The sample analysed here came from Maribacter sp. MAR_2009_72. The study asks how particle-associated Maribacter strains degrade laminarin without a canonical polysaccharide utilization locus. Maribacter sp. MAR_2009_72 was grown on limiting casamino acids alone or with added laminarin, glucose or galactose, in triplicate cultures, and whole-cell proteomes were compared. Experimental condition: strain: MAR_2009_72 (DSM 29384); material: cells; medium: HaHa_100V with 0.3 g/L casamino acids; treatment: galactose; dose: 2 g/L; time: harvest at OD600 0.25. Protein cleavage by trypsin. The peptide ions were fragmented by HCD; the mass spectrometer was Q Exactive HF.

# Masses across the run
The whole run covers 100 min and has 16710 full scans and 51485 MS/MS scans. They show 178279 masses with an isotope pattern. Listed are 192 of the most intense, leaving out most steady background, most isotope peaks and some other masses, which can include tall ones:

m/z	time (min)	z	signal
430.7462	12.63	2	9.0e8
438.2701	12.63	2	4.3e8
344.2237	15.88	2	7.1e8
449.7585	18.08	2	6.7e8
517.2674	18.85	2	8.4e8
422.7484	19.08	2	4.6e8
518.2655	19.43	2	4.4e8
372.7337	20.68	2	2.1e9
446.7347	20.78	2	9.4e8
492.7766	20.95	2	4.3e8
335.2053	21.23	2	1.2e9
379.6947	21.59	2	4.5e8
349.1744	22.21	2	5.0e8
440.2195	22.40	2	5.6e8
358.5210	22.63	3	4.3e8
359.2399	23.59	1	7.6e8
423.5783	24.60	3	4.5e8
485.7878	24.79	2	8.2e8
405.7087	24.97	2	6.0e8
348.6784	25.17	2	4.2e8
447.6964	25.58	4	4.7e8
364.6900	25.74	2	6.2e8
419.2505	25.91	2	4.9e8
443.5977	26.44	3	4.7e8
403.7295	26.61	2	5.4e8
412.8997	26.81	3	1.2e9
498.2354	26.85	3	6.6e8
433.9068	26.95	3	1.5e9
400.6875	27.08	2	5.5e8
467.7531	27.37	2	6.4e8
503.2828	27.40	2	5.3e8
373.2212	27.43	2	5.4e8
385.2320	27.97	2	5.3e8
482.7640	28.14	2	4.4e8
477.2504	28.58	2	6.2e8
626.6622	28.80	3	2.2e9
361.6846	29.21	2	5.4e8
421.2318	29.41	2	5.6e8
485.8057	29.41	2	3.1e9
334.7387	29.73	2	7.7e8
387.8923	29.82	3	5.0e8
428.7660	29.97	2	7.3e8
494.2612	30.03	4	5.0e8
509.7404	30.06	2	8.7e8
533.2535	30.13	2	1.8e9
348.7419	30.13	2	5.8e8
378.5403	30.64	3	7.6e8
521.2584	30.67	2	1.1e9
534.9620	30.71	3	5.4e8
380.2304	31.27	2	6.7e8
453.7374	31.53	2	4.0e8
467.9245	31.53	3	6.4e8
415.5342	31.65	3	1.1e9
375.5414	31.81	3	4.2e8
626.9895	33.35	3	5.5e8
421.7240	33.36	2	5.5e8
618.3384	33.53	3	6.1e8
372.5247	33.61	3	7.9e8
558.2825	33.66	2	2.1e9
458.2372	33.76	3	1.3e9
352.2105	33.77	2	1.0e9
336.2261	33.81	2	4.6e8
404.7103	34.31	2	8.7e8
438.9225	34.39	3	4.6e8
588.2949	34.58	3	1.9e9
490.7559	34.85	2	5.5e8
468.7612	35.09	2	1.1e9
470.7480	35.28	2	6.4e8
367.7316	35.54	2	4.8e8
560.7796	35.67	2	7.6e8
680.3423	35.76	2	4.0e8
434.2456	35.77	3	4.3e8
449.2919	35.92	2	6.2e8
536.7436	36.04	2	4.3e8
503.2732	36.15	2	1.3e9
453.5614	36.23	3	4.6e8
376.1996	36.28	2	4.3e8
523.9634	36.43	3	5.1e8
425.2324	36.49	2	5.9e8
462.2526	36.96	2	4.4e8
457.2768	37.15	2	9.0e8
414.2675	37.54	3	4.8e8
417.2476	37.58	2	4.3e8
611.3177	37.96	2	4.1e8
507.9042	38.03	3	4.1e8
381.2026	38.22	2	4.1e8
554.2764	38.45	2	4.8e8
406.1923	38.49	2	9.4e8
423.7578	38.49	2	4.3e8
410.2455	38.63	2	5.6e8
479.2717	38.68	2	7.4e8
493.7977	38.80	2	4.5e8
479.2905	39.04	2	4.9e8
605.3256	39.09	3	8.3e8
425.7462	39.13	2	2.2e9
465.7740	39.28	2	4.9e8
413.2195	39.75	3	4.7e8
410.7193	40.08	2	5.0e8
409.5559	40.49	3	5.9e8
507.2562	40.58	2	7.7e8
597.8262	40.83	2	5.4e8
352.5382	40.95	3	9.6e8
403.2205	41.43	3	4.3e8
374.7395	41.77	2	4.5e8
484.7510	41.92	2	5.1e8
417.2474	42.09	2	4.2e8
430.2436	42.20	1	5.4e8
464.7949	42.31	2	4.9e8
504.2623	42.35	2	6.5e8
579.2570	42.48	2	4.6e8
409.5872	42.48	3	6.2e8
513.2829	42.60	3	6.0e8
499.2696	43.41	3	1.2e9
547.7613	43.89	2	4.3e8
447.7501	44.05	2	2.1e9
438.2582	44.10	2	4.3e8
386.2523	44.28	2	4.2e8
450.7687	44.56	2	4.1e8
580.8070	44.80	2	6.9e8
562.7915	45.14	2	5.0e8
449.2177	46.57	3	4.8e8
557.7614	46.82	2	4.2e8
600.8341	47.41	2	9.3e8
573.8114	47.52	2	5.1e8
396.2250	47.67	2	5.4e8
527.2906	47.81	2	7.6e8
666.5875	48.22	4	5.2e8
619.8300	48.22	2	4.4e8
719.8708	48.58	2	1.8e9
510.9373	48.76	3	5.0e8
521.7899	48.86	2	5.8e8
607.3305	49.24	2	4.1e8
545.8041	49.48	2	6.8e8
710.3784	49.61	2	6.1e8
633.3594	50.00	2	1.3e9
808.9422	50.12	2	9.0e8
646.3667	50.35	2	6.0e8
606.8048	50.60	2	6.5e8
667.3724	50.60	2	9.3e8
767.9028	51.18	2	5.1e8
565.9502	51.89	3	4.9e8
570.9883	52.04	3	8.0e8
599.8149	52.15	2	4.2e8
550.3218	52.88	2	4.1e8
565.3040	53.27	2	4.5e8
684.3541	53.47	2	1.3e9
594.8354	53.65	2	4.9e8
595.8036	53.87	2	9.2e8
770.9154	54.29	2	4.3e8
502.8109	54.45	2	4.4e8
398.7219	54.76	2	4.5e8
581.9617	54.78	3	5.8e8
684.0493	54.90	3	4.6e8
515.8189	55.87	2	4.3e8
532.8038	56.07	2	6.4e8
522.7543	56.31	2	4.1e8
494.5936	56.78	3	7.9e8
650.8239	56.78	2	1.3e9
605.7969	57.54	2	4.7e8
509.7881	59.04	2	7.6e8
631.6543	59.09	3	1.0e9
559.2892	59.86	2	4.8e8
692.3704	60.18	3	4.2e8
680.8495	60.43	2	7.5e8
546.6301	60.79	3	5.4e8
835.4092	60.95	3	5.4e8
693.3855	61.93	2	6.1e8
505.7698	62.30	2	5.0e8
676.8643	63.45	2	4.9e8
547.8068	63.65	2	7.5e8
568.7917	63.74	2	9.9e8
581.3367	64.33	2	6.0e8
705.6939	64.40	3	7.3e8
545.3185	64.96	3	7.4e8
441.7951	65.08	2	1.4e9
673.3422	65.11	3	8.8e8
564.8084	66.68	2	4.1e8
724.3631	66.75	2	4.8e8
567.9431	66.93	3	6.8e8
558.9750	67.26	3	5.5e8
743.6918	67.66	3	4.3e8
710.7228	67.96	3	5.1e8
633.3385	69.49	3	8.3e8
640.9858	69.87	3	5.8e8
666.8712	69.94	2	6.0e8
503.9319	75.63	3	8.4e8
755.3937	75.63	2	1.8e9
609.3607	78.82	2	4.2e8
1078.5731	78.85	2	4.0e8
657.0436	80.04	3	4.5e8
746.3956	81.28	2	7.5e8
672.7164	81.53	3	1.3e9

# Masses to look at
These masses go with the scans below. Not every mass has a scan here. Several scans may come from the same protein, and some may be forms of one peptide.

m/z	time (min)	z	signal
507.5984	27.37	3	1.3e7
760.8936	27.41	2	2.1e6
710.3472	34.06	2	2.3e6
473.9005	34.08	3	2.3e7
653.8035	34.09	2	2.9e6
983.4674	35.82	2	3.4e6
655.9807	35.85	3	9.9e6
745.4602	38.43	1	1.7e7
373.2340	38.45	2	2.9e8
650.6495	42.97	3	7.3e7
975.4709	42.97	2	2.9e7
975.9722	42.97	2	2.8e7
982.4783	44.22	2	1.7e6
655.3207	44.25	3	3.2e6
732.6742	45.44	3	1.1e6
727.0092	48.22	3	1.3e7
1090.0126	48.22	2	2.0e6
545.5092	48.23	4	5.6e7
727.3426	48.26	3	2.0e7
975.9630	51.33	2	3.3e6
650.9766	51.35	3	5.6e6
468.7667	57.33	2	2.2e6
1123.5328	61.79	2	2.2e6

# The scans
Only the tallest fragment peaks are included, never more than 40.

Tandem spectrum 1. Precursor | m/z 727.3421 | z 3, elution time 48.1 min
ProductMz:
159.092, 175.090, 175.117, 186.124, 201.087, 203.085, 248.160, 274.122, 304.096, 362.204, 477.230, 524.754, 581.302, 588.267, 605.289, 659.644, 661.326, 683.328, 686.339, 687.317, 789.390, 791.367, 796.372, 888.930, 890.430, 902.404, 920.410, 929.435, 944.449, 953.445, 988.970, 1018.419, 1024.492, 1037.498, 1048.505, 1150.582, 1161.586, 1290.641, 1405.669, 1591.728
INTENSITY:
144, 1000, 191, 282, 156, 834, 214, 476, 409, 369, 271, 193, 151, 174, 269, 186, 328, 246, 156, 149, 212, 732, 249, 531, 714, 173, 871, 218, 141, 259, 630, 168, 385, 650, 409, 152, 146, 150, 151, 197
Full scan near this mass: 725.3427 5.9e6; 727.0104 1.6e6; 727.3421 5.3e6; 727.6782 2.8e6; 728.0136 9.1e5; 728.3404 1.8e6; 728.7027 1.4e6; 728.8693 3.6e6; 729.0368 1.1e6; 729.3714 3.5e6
What it could be:
1. MAAEGKWDELKEWQDNTK via the M+1 peak	99%
Annotation:
- y2, 248.16
- y3, 362.20
- y4, 477.23
- y5, 605.29
- y6, 791.37
- y7, 920.41
- y8, 1048.51
- y8++, 524.75
- y9, 1161.59
- y9++, 581.30
- y10, 1290.64
- y11, 1405.67
- y12, 1591.73
- y12++, 796.37
- y14++, 888.93
- y15++, 953.45
- y16++, 988.97
- y16+++, 659.64
- y17++, 1024.49
- y17+++, 683.33
- b2, 203.09
- b3, 274.12
- b9, 1018.42
- y5-NH3, 588.27
- y7-H2O, 902.40
- y15-H2O++, 944.45
- a2, 175.09
- int(GK), 186.12
- int(AE), 201.09
- imm W, 159.09

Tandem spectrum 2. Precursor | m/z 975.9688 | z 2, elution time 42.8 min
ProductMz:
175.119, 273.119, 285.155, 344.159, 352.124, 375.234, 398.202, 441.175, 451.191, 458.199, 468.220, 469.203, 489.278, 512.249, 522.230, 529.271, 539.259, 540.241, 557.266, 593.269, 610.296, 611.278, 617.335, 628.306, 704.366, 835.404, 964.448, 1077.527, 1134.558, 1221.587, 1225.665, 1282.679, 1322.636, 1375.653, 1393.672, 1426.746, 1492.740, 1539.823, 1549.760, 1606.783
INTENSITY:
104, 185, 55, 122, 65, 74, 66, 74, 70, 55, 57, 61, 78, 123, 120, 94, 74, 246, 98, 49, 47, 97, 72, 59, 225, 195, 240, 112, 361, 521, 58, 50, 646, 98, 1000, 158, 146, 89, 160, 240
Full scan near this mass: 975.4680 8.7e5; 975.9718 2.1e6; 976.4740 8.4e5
What it could be:
1. ASNAGGVATSGLEMSQNSLR via the M+1 peak	99%
Annotation:
- y1, 175.12
- y3, 375.23
- y4, 489.28
- y5, 617.34
- y6, 704.37
- y7, 835.40
- y8, 964.45
- y9, 1077.53
- y10, 1134.56
- y11, 1221.59
- y12, 1322.64
- y13, 1393.67
- y14, 1492.74
- y15, 1549.76
- y16, 1606.78
- b3, 273.12
- b4, 344.16
- b6, 458.20
- b7, 557.27
- b8, 628.31
- y13-H2O, 1375.65
- b6-NH3, 441.18
- b7-H2O, 539.26
- b7-NH3, 540.24
- b8-H2O, 610.30
- b8-NH3, 611.28
- a7, 529.27
- int(AGGV), 285.16

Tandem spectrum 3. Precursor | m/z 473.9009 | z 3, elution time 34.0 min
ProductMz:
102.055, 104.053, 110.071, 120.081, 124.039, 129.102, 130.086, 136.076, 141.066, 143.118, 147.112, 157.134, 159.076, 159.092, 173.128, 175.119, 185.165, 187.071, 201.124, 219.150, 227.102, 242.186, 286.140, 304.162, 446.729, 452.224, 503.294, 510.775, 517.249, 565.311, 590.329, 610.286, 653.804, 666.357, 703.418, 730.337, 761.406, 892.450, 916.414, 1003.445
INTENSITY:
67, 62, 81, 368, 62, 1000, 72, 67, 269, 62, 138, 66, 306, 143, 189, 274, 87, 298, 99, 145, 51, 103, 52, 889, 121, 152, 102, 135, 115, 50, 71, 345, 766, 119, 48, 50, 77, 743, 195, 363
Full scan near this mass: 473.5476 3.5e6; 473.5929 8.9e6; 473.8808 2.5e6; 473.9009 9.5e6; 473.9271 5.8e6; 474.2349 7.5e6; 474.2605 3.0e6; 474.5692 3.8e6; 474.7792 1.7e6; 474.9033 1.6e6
What it could be:
1. ISWTREEVDER	90%
Annotation:
- y1, 175.12
- y2, 304.16
- y8++, 517.25
- y9++, 610.29
- y10++, 653.80
- b2, 201.12
- a2, 173.13
- imm E, 102.06
- imm W, 159.09
Likely also present: GEVLKPETINYR (3+), giving b2 187.07, b3 286.14, y3 452.22, y4 565.31, y5 666.36, y7 892.45

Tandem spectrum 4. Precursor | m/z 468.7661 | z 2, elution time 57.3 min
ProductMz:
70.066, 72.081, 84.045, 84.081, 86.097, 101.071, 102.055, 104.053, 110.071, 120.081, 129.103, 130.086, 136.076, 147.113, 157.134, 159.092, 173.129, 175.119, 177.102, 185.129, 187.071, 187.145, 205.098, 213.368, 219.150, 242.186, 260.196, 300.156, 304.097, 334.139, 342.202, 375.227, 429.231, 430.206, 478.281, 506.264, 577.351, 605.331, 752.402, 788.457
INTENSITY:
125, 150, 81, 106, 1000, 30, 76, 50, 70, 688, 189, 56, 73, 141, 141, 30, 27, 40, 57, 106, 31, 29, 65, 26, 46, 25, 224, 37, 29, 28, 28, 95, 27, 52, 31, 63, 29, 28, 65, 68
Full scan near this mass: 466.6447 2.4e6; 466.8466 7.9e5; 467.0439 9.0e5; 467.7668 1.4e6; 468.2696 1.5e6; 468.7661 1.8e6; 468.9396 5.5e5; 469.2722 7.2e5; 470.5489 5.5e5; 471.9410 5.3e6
What it could be:
1. LAFVMDLK	99%
Annotation:
- y1, 147.11
- y2, 260.20
- y3, 375.23
- y4, 506.26
- y5, 605.33
- y6, 752.40
- b2, 185.13
- y1-H2O, 129.10
- y1-NH3, 130.09
- y2-H2O, 242.19
- a2, 157.13
- imm V, 72.08
- imm K-NH3, 84.08
- imm L/I, 86.10
- imm M, 104.05
- imm F, 120.08

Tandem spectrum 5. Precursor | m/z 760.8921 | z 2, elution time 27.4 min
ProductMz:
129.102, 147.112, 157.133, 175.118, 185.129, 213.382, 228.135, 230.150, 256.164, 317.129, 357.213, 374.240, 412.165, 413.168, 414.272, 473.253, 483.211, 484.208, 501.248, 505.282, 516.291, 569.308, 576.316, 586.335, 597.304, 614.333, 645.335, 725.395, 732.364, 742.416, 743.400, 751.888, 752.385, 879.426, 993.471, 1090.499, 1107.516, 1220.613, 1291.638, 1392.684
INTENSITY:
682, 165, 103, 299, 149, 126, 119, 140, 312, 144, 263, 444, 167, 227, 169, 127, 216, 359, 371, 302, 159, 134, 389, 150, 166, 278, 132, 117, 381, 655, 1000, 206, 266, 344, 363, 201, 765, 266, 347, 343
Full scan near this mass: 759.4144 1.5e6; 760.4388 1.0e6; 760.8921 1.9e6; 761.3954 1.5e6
What it could be:
1. KTAINNFSENNIR	99%
Annotation:
- y1, 175.12
- y4, 516.29
- y5, 645.34
- y6, 732.36
- y7, 879.43
- y8, 993.47
- y9, 1107.52
- y10, 1220.61
- y11, 1291.64
- y12, 1392.68
- b2, 230.15
- b4, 414.27
- y9-NH3, 1090.50
- precursor-H2O++, 751.89
- precursor-NH3++, 752.39

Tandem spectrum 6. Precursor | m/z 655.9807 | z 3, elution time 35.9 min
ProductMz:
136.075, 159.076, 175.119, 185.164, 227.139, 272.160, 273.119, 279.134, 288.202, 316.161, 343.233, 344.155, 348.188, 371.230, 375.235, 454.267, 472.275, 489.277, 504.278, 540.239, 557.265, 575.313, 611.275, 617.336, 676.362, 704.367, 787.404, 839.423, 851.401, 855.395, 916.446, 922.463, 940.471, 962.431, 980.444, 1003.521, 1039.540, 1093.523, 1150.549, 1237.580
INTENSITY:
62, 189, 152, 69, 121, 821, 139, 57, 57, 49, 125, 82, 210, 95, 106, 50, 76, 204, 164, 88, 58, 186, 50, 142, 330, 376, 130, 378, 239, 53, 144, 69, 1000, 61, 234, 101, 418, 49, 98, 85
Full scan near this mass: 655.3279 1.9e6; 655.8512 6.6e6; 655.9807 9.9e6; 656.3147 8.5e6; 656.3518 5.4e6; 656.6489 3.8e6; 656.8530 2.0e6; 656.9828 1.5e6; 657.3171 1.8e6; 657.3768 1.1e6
What it could be:
1. ASNAGGVATSGLEM(+15.99)SQNSLR	99%
Annotation:
- y1, 175.12
- y2, 288.20
- y3, 375.24
- y4, 489.28
- y5, 617.34
- y6, 704.37
- y7, 851.40
- y8, 980.44
- y9, 1093.52
- y10, 1150.55
- y11, 1237.58
- b2, 159.08
- b3, 273.12
- b4, 344.16
- b7, 557.27
- y7-CH4SO, 787.40
- y8-CH4SO, 916.45
- y8-H2O, 962.43
- b7-NH3, 540.24
- b8-NH3, 611.28
- b11-H2O, 855.40
- a4, 316.16
Likely also present: TGLVTYTAGVSNK (2+), giving b3 272.16, y3 348.19, b4 371.23, b5 472.28, y5 504.28, y6 575.31, y7 676.36, y8 839.42, y9 940.47, y10 1039.54

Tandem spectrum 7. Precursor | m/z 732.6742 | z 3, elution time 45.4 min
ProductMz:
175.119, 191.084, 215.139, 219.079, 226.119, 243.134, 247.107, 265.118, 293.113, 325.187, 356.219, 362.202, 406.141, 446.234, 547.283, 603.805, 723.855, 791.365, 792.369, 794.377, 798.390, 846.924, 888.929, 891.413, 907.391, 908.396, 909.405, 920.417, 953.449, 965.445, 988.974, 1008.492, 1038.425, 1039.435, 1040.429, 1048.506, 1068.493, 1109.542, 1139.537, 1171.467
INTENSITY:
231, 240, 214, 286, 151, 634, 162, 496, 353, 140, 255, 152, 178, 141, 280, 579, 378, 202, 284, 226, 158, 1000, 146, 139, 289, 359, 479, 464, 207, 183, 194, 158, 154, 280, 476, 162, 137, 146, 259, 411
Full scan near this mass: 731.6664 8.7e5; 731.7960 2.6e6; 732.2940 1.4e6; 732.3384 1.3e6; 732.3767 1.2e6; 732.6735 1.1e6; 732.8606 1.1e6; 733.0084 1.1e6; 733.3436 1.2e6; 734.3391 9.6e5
What it could be:
1. M(+15.99)AAEGKWDELKEWQDNTK via the M+1 peak	90%
Annotation:
- y3, 362.20
- y6, 791.37
- y7, 920.42
- y8, 1048.51
- y14++, 888.93
- y15++, 953.45
- y16++, 988.97
- b2, 219.08
- b3-CH4SO, 226.12
- b15-H2O++, 908.40
- a2, 191.08
- y6 M+1, 792.37

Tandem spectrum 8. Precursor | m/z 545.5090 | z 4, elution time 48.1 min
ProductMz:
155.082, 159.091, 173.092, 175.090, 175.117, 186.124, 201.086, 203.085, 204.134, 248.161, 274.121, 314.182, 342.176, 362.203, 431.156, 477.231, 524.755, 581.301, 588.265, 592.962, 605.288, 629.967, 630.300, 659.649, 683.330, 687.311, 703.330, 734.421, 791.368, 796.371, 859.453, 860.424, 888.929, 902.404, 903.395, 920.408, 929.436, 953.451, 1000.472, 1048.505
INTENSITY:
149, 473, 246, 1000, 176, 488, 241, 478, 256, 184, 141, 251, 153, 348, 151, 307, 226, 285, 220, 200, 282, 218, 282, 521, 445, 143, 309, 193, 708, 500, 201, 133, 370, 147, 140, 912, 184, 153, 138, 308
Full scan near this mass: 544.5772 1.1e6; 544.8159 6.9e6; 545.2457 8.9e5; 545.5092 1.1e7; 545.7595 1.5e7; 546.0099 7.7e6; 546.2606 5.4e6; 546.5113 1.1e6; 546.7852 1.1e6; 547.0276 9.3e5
What it could be:
1. MAAEGKWDELKEWQDNTK	99%
Annotation:
- y2, 248.16
- y3, 362.20
- y4, 477.23
- y5, 605.29
- y6, 791.37
- y7, 920.41
- y8, 1048.51
- y8++, 524.76
- y9++, 581.30
- y11++, 703.33
- y12++, 796.37
- y13++, 860.42
- y14++, 888.93
- y14+++, 592.96
- y15++, 953.45
- y16+++, 659.65
- y17+++, 683.33
- b2, 203.09
- b3, 274.12
- b11++, 630.30
- y3-NH3++, 173.09
- y5-NH3, 588.27
- y7-H2O, 902.40
- y7-NH3, 903.40
- a2, 175.09
- int(GK), 186.12
- int(AE), 201.09
- int(WDE), 431.16
- imm W, 159.09

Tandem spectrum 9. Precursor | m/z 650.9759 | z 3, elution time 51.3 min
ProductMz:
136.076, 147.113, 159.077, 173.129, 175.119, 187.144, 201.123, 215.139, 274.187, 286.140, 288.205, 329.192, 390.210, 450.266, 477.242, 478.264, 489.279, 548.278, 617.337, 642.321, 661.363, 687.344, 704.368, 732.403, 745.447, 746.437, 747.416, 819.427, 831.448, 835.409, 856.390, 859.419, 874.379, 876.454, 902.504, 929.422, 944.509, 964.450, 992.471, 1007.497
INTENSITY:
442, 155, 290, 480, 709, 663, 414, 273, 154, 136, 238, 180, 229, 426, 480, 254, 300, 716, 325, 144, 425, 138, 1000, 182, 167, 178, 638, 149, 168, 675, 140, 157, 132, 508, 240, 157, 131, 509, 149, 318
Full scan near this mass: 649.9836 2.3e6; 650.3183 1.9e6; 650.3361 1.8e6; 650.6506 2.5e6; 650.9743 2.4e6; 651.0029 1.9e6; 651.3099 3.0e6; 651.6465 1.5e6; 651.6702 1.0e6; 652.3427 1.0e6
Against scan 6, the neutral mass is about 15.01 Da lighter. Recurring here: scan 6's b2, y1, y2, y4, y5 and y6.
What it could be:
1. ASN(+0.98)AGGVATSGLEMSQNSLR	75%
2. another sequence or form	25%
Annotation:
- y1, 175.12
- y2, 288.21
- y4, 489.28
- y5, 617.34
- y6, 704.37
- y7, 835.41
- y8, 964.45
- b2, 159.08
- y6-NH3, 687.34

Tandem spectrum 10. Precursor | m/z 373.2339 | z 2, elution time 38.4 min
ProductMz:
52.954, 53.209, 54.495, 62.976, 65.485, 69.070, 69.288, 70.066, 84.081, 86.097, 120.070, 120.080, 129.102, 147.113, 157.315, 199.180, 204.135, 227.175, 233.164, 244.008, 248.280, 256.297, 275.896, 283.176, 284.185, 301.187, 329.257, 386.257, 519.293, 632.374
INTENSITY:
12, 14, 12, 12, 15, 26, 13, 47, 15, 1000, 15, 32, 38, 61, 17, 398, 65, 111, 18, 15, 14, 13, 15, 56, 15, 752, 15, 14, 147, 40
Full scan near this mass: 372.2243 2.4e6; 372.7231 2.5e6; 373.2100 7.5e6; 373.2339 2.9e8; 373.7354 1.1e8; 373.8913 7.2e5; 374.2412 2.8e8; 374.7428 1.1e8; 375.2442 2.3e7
What it could be:
1. ILFAPGK	98%
Annotation:
- y1, 147.11
- y2, 204.14
- y3, 301.19
- y5, 519.29
- y6, 632.37
- b2, 227.18
- y1-H2O, 129.10
- y3-H2O, 283.18
- a2, 199.18
- imm P, 70.07
- imm K-NH3, 84.08
- imm L/I, 86.10
- imm F, 120.08

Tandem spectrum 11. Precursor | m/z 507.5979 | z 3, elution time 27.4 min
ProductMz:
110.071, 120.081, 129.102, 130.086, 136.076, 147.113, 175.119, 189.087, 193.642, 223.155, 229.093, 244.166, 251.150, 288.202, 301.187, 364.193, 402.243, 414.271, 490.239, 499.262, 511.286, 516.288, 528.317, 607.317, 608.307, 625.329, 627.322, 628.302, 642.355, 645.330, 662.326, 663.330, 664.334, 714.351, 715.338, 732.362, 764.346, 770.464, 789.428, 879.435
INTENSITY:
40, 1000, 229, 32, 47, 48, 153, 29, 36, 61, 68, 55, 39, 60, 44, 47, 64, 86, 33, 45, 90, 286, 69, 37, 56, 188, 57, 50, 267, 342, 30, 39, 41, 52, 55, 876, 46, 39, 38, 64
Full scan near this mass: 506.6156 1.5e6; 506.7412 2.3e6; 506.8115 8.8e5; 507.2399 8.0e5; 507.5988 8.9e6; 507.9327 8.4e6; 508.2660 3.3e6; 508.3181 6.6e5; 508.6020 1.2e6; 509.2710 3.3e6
Same neutral mass as scan 5, at another charge and at about the same time. Shared peaks include scan 5's b4, y1, y4, y5, y6 and y7.
What it could be:
1. KTAINNFSENNIR	99%
Annotation:
- y1, 175.12
- y2, 288.20
- y3, 402.24
- y4, 516.29
- y5, 645.33
- y6, 732.36
- y7, 879.44
- b3, 301.19
- b4, 414.27
- b5, 528.32
- b6, 642.36
- b7, 789.43
- y4-NH3, 499.26
- y5-H2O, 627.32
- y5-NH3, 628.30
- y6-H2O, 714.35
- y6-NH3, 715.34
- b5-NH3, 511.29
- b6-NH3, 625.33
- int(NN), 229.09
- imm F, 120.08

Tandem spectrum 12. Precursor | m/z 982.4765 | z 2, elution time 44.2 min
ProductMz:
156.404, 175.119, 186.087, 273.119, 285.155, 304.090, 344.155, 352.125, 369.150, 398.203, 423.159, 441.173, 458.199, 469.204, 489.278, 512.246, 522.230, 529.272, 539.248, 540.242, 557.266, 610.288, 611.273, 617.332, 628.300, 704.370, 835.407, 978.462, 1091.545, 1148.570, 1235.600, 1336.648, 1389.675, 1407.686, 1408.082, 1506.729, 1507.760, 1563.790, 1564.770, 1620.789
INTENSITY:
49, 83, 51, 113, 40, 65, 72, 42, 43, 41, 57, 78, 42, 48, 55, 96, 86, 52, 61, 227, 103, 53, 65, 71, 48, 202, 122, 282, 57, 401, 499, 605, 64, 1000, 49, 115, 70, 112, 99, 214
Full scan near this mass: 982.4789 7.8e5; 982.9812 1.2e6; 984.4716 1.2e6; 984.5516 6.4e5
Against scan 6, this peptide measures about 1.98 Da lighter. Shared peaks include scan 6's b3, b4, b7, y1, y4, y5 and y6. Shifted by that mass: that scan's y8 to 978.46, y9 to 1091.55, y10 to 1148.57, y11 to 1235.60.
What it could be:
1. ASNAGGVATSGLE(+14.02)MSQNSLR	90%
Annotation:
- y1, 175.12
- y4, 489.28
- y5, 617.33
- y6, 704.37
- y7, 835.41
- y8, 978.46
- y9, 1091.55
- y10, 1148.57
- y11, 1235.60
- y12, 1336.65
- y13, 1407.69
- y16, 1620.79
- b3, 273.12
- b4, 344.16
- b6, 458.20
- b7, 557.27
- b8, 628.30
- y13-H2O, 1389.68
- b6-NH3, 441.17
- b7-NH3, 540.24
- b8-H2O, 610.29
- b8-NH3, 611.27
- a7, 529.27
- int(NA), 186.09
- int(AGGV), 285.16

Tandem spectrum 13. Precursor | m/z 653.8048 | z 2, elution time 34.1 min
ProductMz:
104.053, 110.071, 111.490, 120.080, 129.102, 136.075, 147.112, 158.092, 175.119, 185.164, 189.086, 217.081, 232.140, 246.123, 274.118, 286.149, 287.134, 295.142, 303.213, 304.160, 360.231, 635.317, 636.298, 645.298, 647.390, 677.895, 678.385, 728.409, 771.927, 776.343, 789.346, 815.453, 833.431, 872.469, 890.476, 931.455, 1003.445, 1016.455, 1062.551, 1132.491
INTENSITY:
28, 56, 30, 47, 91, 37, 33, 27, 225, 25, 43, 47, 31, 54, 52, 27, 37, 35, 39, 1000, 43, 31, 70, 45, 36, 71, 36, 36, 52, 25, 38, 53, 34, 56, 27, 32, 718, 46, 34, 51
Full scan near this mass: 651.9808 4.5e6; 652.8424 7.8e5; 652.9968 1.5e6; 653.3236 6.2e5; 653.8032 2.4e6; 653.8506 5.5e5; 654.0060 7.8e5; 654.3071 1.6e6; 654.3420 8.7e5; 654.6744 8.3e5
What it could be:
1. SWTREEVDER	99%
Annotation:
- y1, 175.12
- y2, 304.16
- y6, 776.34
- b2, 274.12
- b6, 789.35
- b8, 1003.45
- b9, 1132.49
- y1-NH3, 158.09
- y2-H2O, 286.15
- y2-NH3, 287.13
- y8-NH3, 1016.46
- a2, 246.12
- precursor-NH3++, 645.30

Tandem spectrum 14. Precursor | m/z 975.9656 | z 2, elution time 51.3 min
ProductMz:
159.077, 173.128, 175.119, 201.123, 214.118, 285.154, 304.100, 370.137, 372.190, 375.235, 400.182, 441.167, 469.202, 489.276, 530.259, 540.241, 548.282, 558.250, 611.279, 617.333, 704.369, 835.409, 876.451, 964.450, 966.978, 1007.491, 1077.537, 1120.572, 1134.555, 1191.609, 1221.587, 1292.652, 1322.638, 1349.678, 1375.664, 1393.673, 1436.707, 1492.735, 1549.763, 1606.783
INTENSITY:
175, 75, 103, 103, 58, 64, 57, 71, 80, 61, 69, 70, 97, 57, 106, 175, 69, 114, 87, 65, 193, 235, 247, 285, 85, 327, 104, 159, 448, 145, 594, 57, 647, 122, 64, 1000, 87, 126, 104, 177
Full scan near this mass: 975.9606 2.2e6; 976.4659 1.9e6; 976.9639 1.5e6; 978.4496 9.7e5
Compared with scan 12, the neutral mass is about 13.02 Da lighter. The peaks in common include that scan's y1, y4, y5, y6 and y7.
What it could be:
1. ASN(+0.98)AGGVATSGLEMSQNSLR	98%
Annotation:
- y1, 175.12
- y3, 375.24
- y4, 489.28
- y5, 617.33
- y6, 704.37
- y7, 835.41
- y8, 964.45
- y9, 1077.54
- y10, 1134.56
- y11, 1221.59
- y12, 1322.64
- y13, 1393.67
- y14, 1492.74
- y15, 1549.76
- y16, 1606.78
- b2, 159.08
- b7, 558.25
- y13-H2O, 1375.66
- b6-H2O, 441.17
- b7-H2O, 540.24
- b8-H2O, 611.28
- a7, 530.26
- int(SL-CO), 173.13
- int(SL), 201.12
- int(GGV), 214.12
- int(AGGV), 285.15

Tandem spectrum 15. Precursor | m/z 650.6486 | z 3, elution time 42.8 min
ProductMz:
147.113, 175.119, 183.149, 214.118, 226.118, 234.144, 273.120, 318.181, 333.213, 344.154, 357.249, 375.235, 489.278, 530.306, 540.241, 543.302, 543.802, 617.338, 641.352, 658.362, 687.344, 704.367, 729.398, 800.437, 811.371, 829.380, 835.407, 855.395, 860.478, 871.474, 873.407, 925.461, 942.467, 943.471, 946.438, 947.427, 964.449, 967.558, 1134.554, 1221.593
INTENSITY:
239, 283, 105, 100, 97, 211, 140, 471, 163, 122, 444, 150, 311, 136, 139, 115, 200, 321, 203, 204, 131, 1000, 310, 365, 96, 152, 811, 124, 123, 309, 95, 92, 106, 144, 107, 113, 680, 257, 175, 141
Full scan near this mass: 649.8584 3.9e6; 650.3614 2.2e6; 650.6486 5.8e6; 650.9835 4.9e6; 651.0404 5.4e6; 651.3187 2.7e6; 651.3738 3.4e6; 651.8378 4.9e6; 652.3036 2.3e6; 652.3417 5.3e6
Against scan 14, the neutral mass is about 0.99 Da lighter. Shared peaks include that scan's y3, y4, y5, y6, y7, y8, y10 and y11.
What it could be:
1. ASNAGGVATSGLEMSQNSLR	99%
Annotation:
- y1, 175.12
- y3, 375.24
- y4, 489.28
- y5, 617.34
- y6, 704.37
- y7, 835.41
- y8, 964.45
- y10, 1134.55
- y11, 1221.59
- b3, 273.12
- b4, 344.15
- b11, 873.41
- y6-NH3, 687.34
- y8-H2O, 946.44
- y8-NH3, 947.43
- b7-NH3, 540.24
- b11-H2O, 855.40
- int(GGV), 214.12
Likely also present: KIAVIGSGPSGLAAAQQLNR (3+), giving y4 530.31, y5 658.36, y6 729.40, y7 800.44, y8 871.47, b11 967.56

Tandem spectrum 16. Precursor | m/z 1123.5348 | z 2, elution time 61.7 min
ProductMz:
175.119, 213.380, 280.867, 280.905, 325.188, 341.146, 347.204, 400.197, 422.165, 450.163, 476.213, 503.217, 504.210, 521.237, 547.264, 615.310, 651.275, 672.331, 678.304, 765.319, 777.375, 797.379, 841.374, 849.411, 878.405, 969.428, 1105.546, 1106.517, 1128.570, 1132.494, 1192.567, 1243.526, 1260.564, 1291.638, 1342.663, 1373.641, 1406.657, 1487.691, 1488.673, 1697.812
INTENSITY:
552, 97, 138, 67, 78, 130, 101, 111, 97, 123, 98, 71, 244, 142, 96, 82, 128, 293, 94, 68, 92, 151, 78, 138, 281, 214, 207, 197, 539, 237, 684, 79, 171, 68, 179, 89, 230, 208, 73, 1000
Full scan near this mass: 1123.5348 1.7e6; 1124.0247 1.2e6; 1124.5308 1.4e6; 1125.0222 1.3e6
What it could be:
1. GGN(+0.98)GYVPINLQYGDYTADTAR	80%
2. GGNGYVPINLQYGDYTADTAR via the M+1 peak	10%
Annotation for the first candidate:
- y1, 175.12
- y3, 347.20
- y7, 797.38
- y9, 969.43
- y10, 1132.49
- y12, 1373.64
- y15, 1697.81
- y15++, 849.41
- b5, 450.16
- y11-NH3, 1243.53
- a5, 422.17
- int(PIN), 325.19

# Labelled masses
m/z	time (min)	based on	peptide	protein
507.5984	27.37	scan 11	KTAINNFSENNIR	-
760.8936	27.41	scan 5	KTAINNFSENNIR	-
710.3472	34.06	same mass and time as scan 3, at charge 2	ISWTREEVDER	Glutamate dehydrogenase (A0ABY0UYU2)
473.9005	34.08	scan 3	ISWTREEVDER	Glutamate dehydrogenase (A0ABY0UYU2)
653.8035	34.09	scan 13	SWTREEVDER	Glutamate dehydrogenase (A0ABY0UYU2)
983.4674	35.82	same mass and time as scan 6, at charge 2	ASNAGGVATSGLEM(+15.99)SQNSLR	Glutamate dehydrogenase (A0ABY0UYU2)
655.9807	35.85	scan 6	ASNAGGVATSGLEM(+15.99)SQNSLR	Glutamate dehydrogenase (A0ABY0UYU2)
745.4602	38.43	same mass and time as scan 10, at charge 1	ILFAPGK	Glutamate dehydrogenase (A0ABY0UYU2)
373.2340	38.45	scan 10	ILFAPGK	Glutamate dehydrogenase (A0ABY0UYU2)
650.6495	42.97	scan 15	ASNAGGVATSGLEMSQNSLR	Glutamate dehydrogenase (A0ABY0UYU2)
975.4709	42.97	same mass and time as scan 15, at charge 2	ASNAGGVATSGLEMSQNSLR	Glutamate dehydrogenase (A0ABY0UYU2)
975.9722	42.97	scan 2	ASNAGGVATSGLEMSQNSLR via the M+1 peak	Glutamate dehydrogenase (A0ABY0UYU2)
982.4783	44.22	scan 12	ASNAGGVATSGLE(+14.02)MSQNSLR	Glutamate dehydrogenase (A0ABY0UYU2)
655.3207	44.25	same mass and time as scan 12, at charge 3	ASNAGGVATSGLE(+14.02)MSQNSLR	Glutamate dehydrogenase (A0ABY0UYU2)
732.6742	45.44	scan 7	M(+15.99)AAEGKWDELKEWQDNTK via the M+1 peak	-
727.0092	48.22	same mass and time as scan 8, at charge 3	MAAEGKWDELKEWQDNTK	-
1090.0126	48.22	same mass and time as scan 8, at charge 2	MAAEGKWDELKEWQDNTK	-
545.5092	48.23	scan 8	MAAEGKWDELKEWQDNTK	-
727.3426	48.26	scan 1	MAAEGKWDELKEWQDNTK via the M+1 peak	-
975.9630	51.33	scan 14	ASN(+0.98)AGGVATSGLEMSQNSLR	Glutamate dehydrogenase (A0ABY0UYU2)
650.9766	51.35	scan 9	ASN(+0.98)AGGVATSGLEMSQNSLR (uncertain)	Glutamate dehydrogenase (A0ABY0UYU2), if the peptide is right
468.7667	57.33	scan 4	LAFVMDLK	Glutamate dehydrogenase (A0ABY0UYU2)
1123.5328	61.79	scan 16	GGN(+0.98)GYVPINLQYGDYTADTAR (uncertain)	-

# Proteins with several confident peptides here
- Scans 2, 3, 4, 6, 10, 12, 13, 14 and 15: 5 peptides of Glutamate dehydrogenase (SAMN05192545_3652, A0ABY0UYU2, Maribacter dokdonensis). These scans cover residues 277-284 and 363-400 of its 447 residues. Scan 9 may belong here too.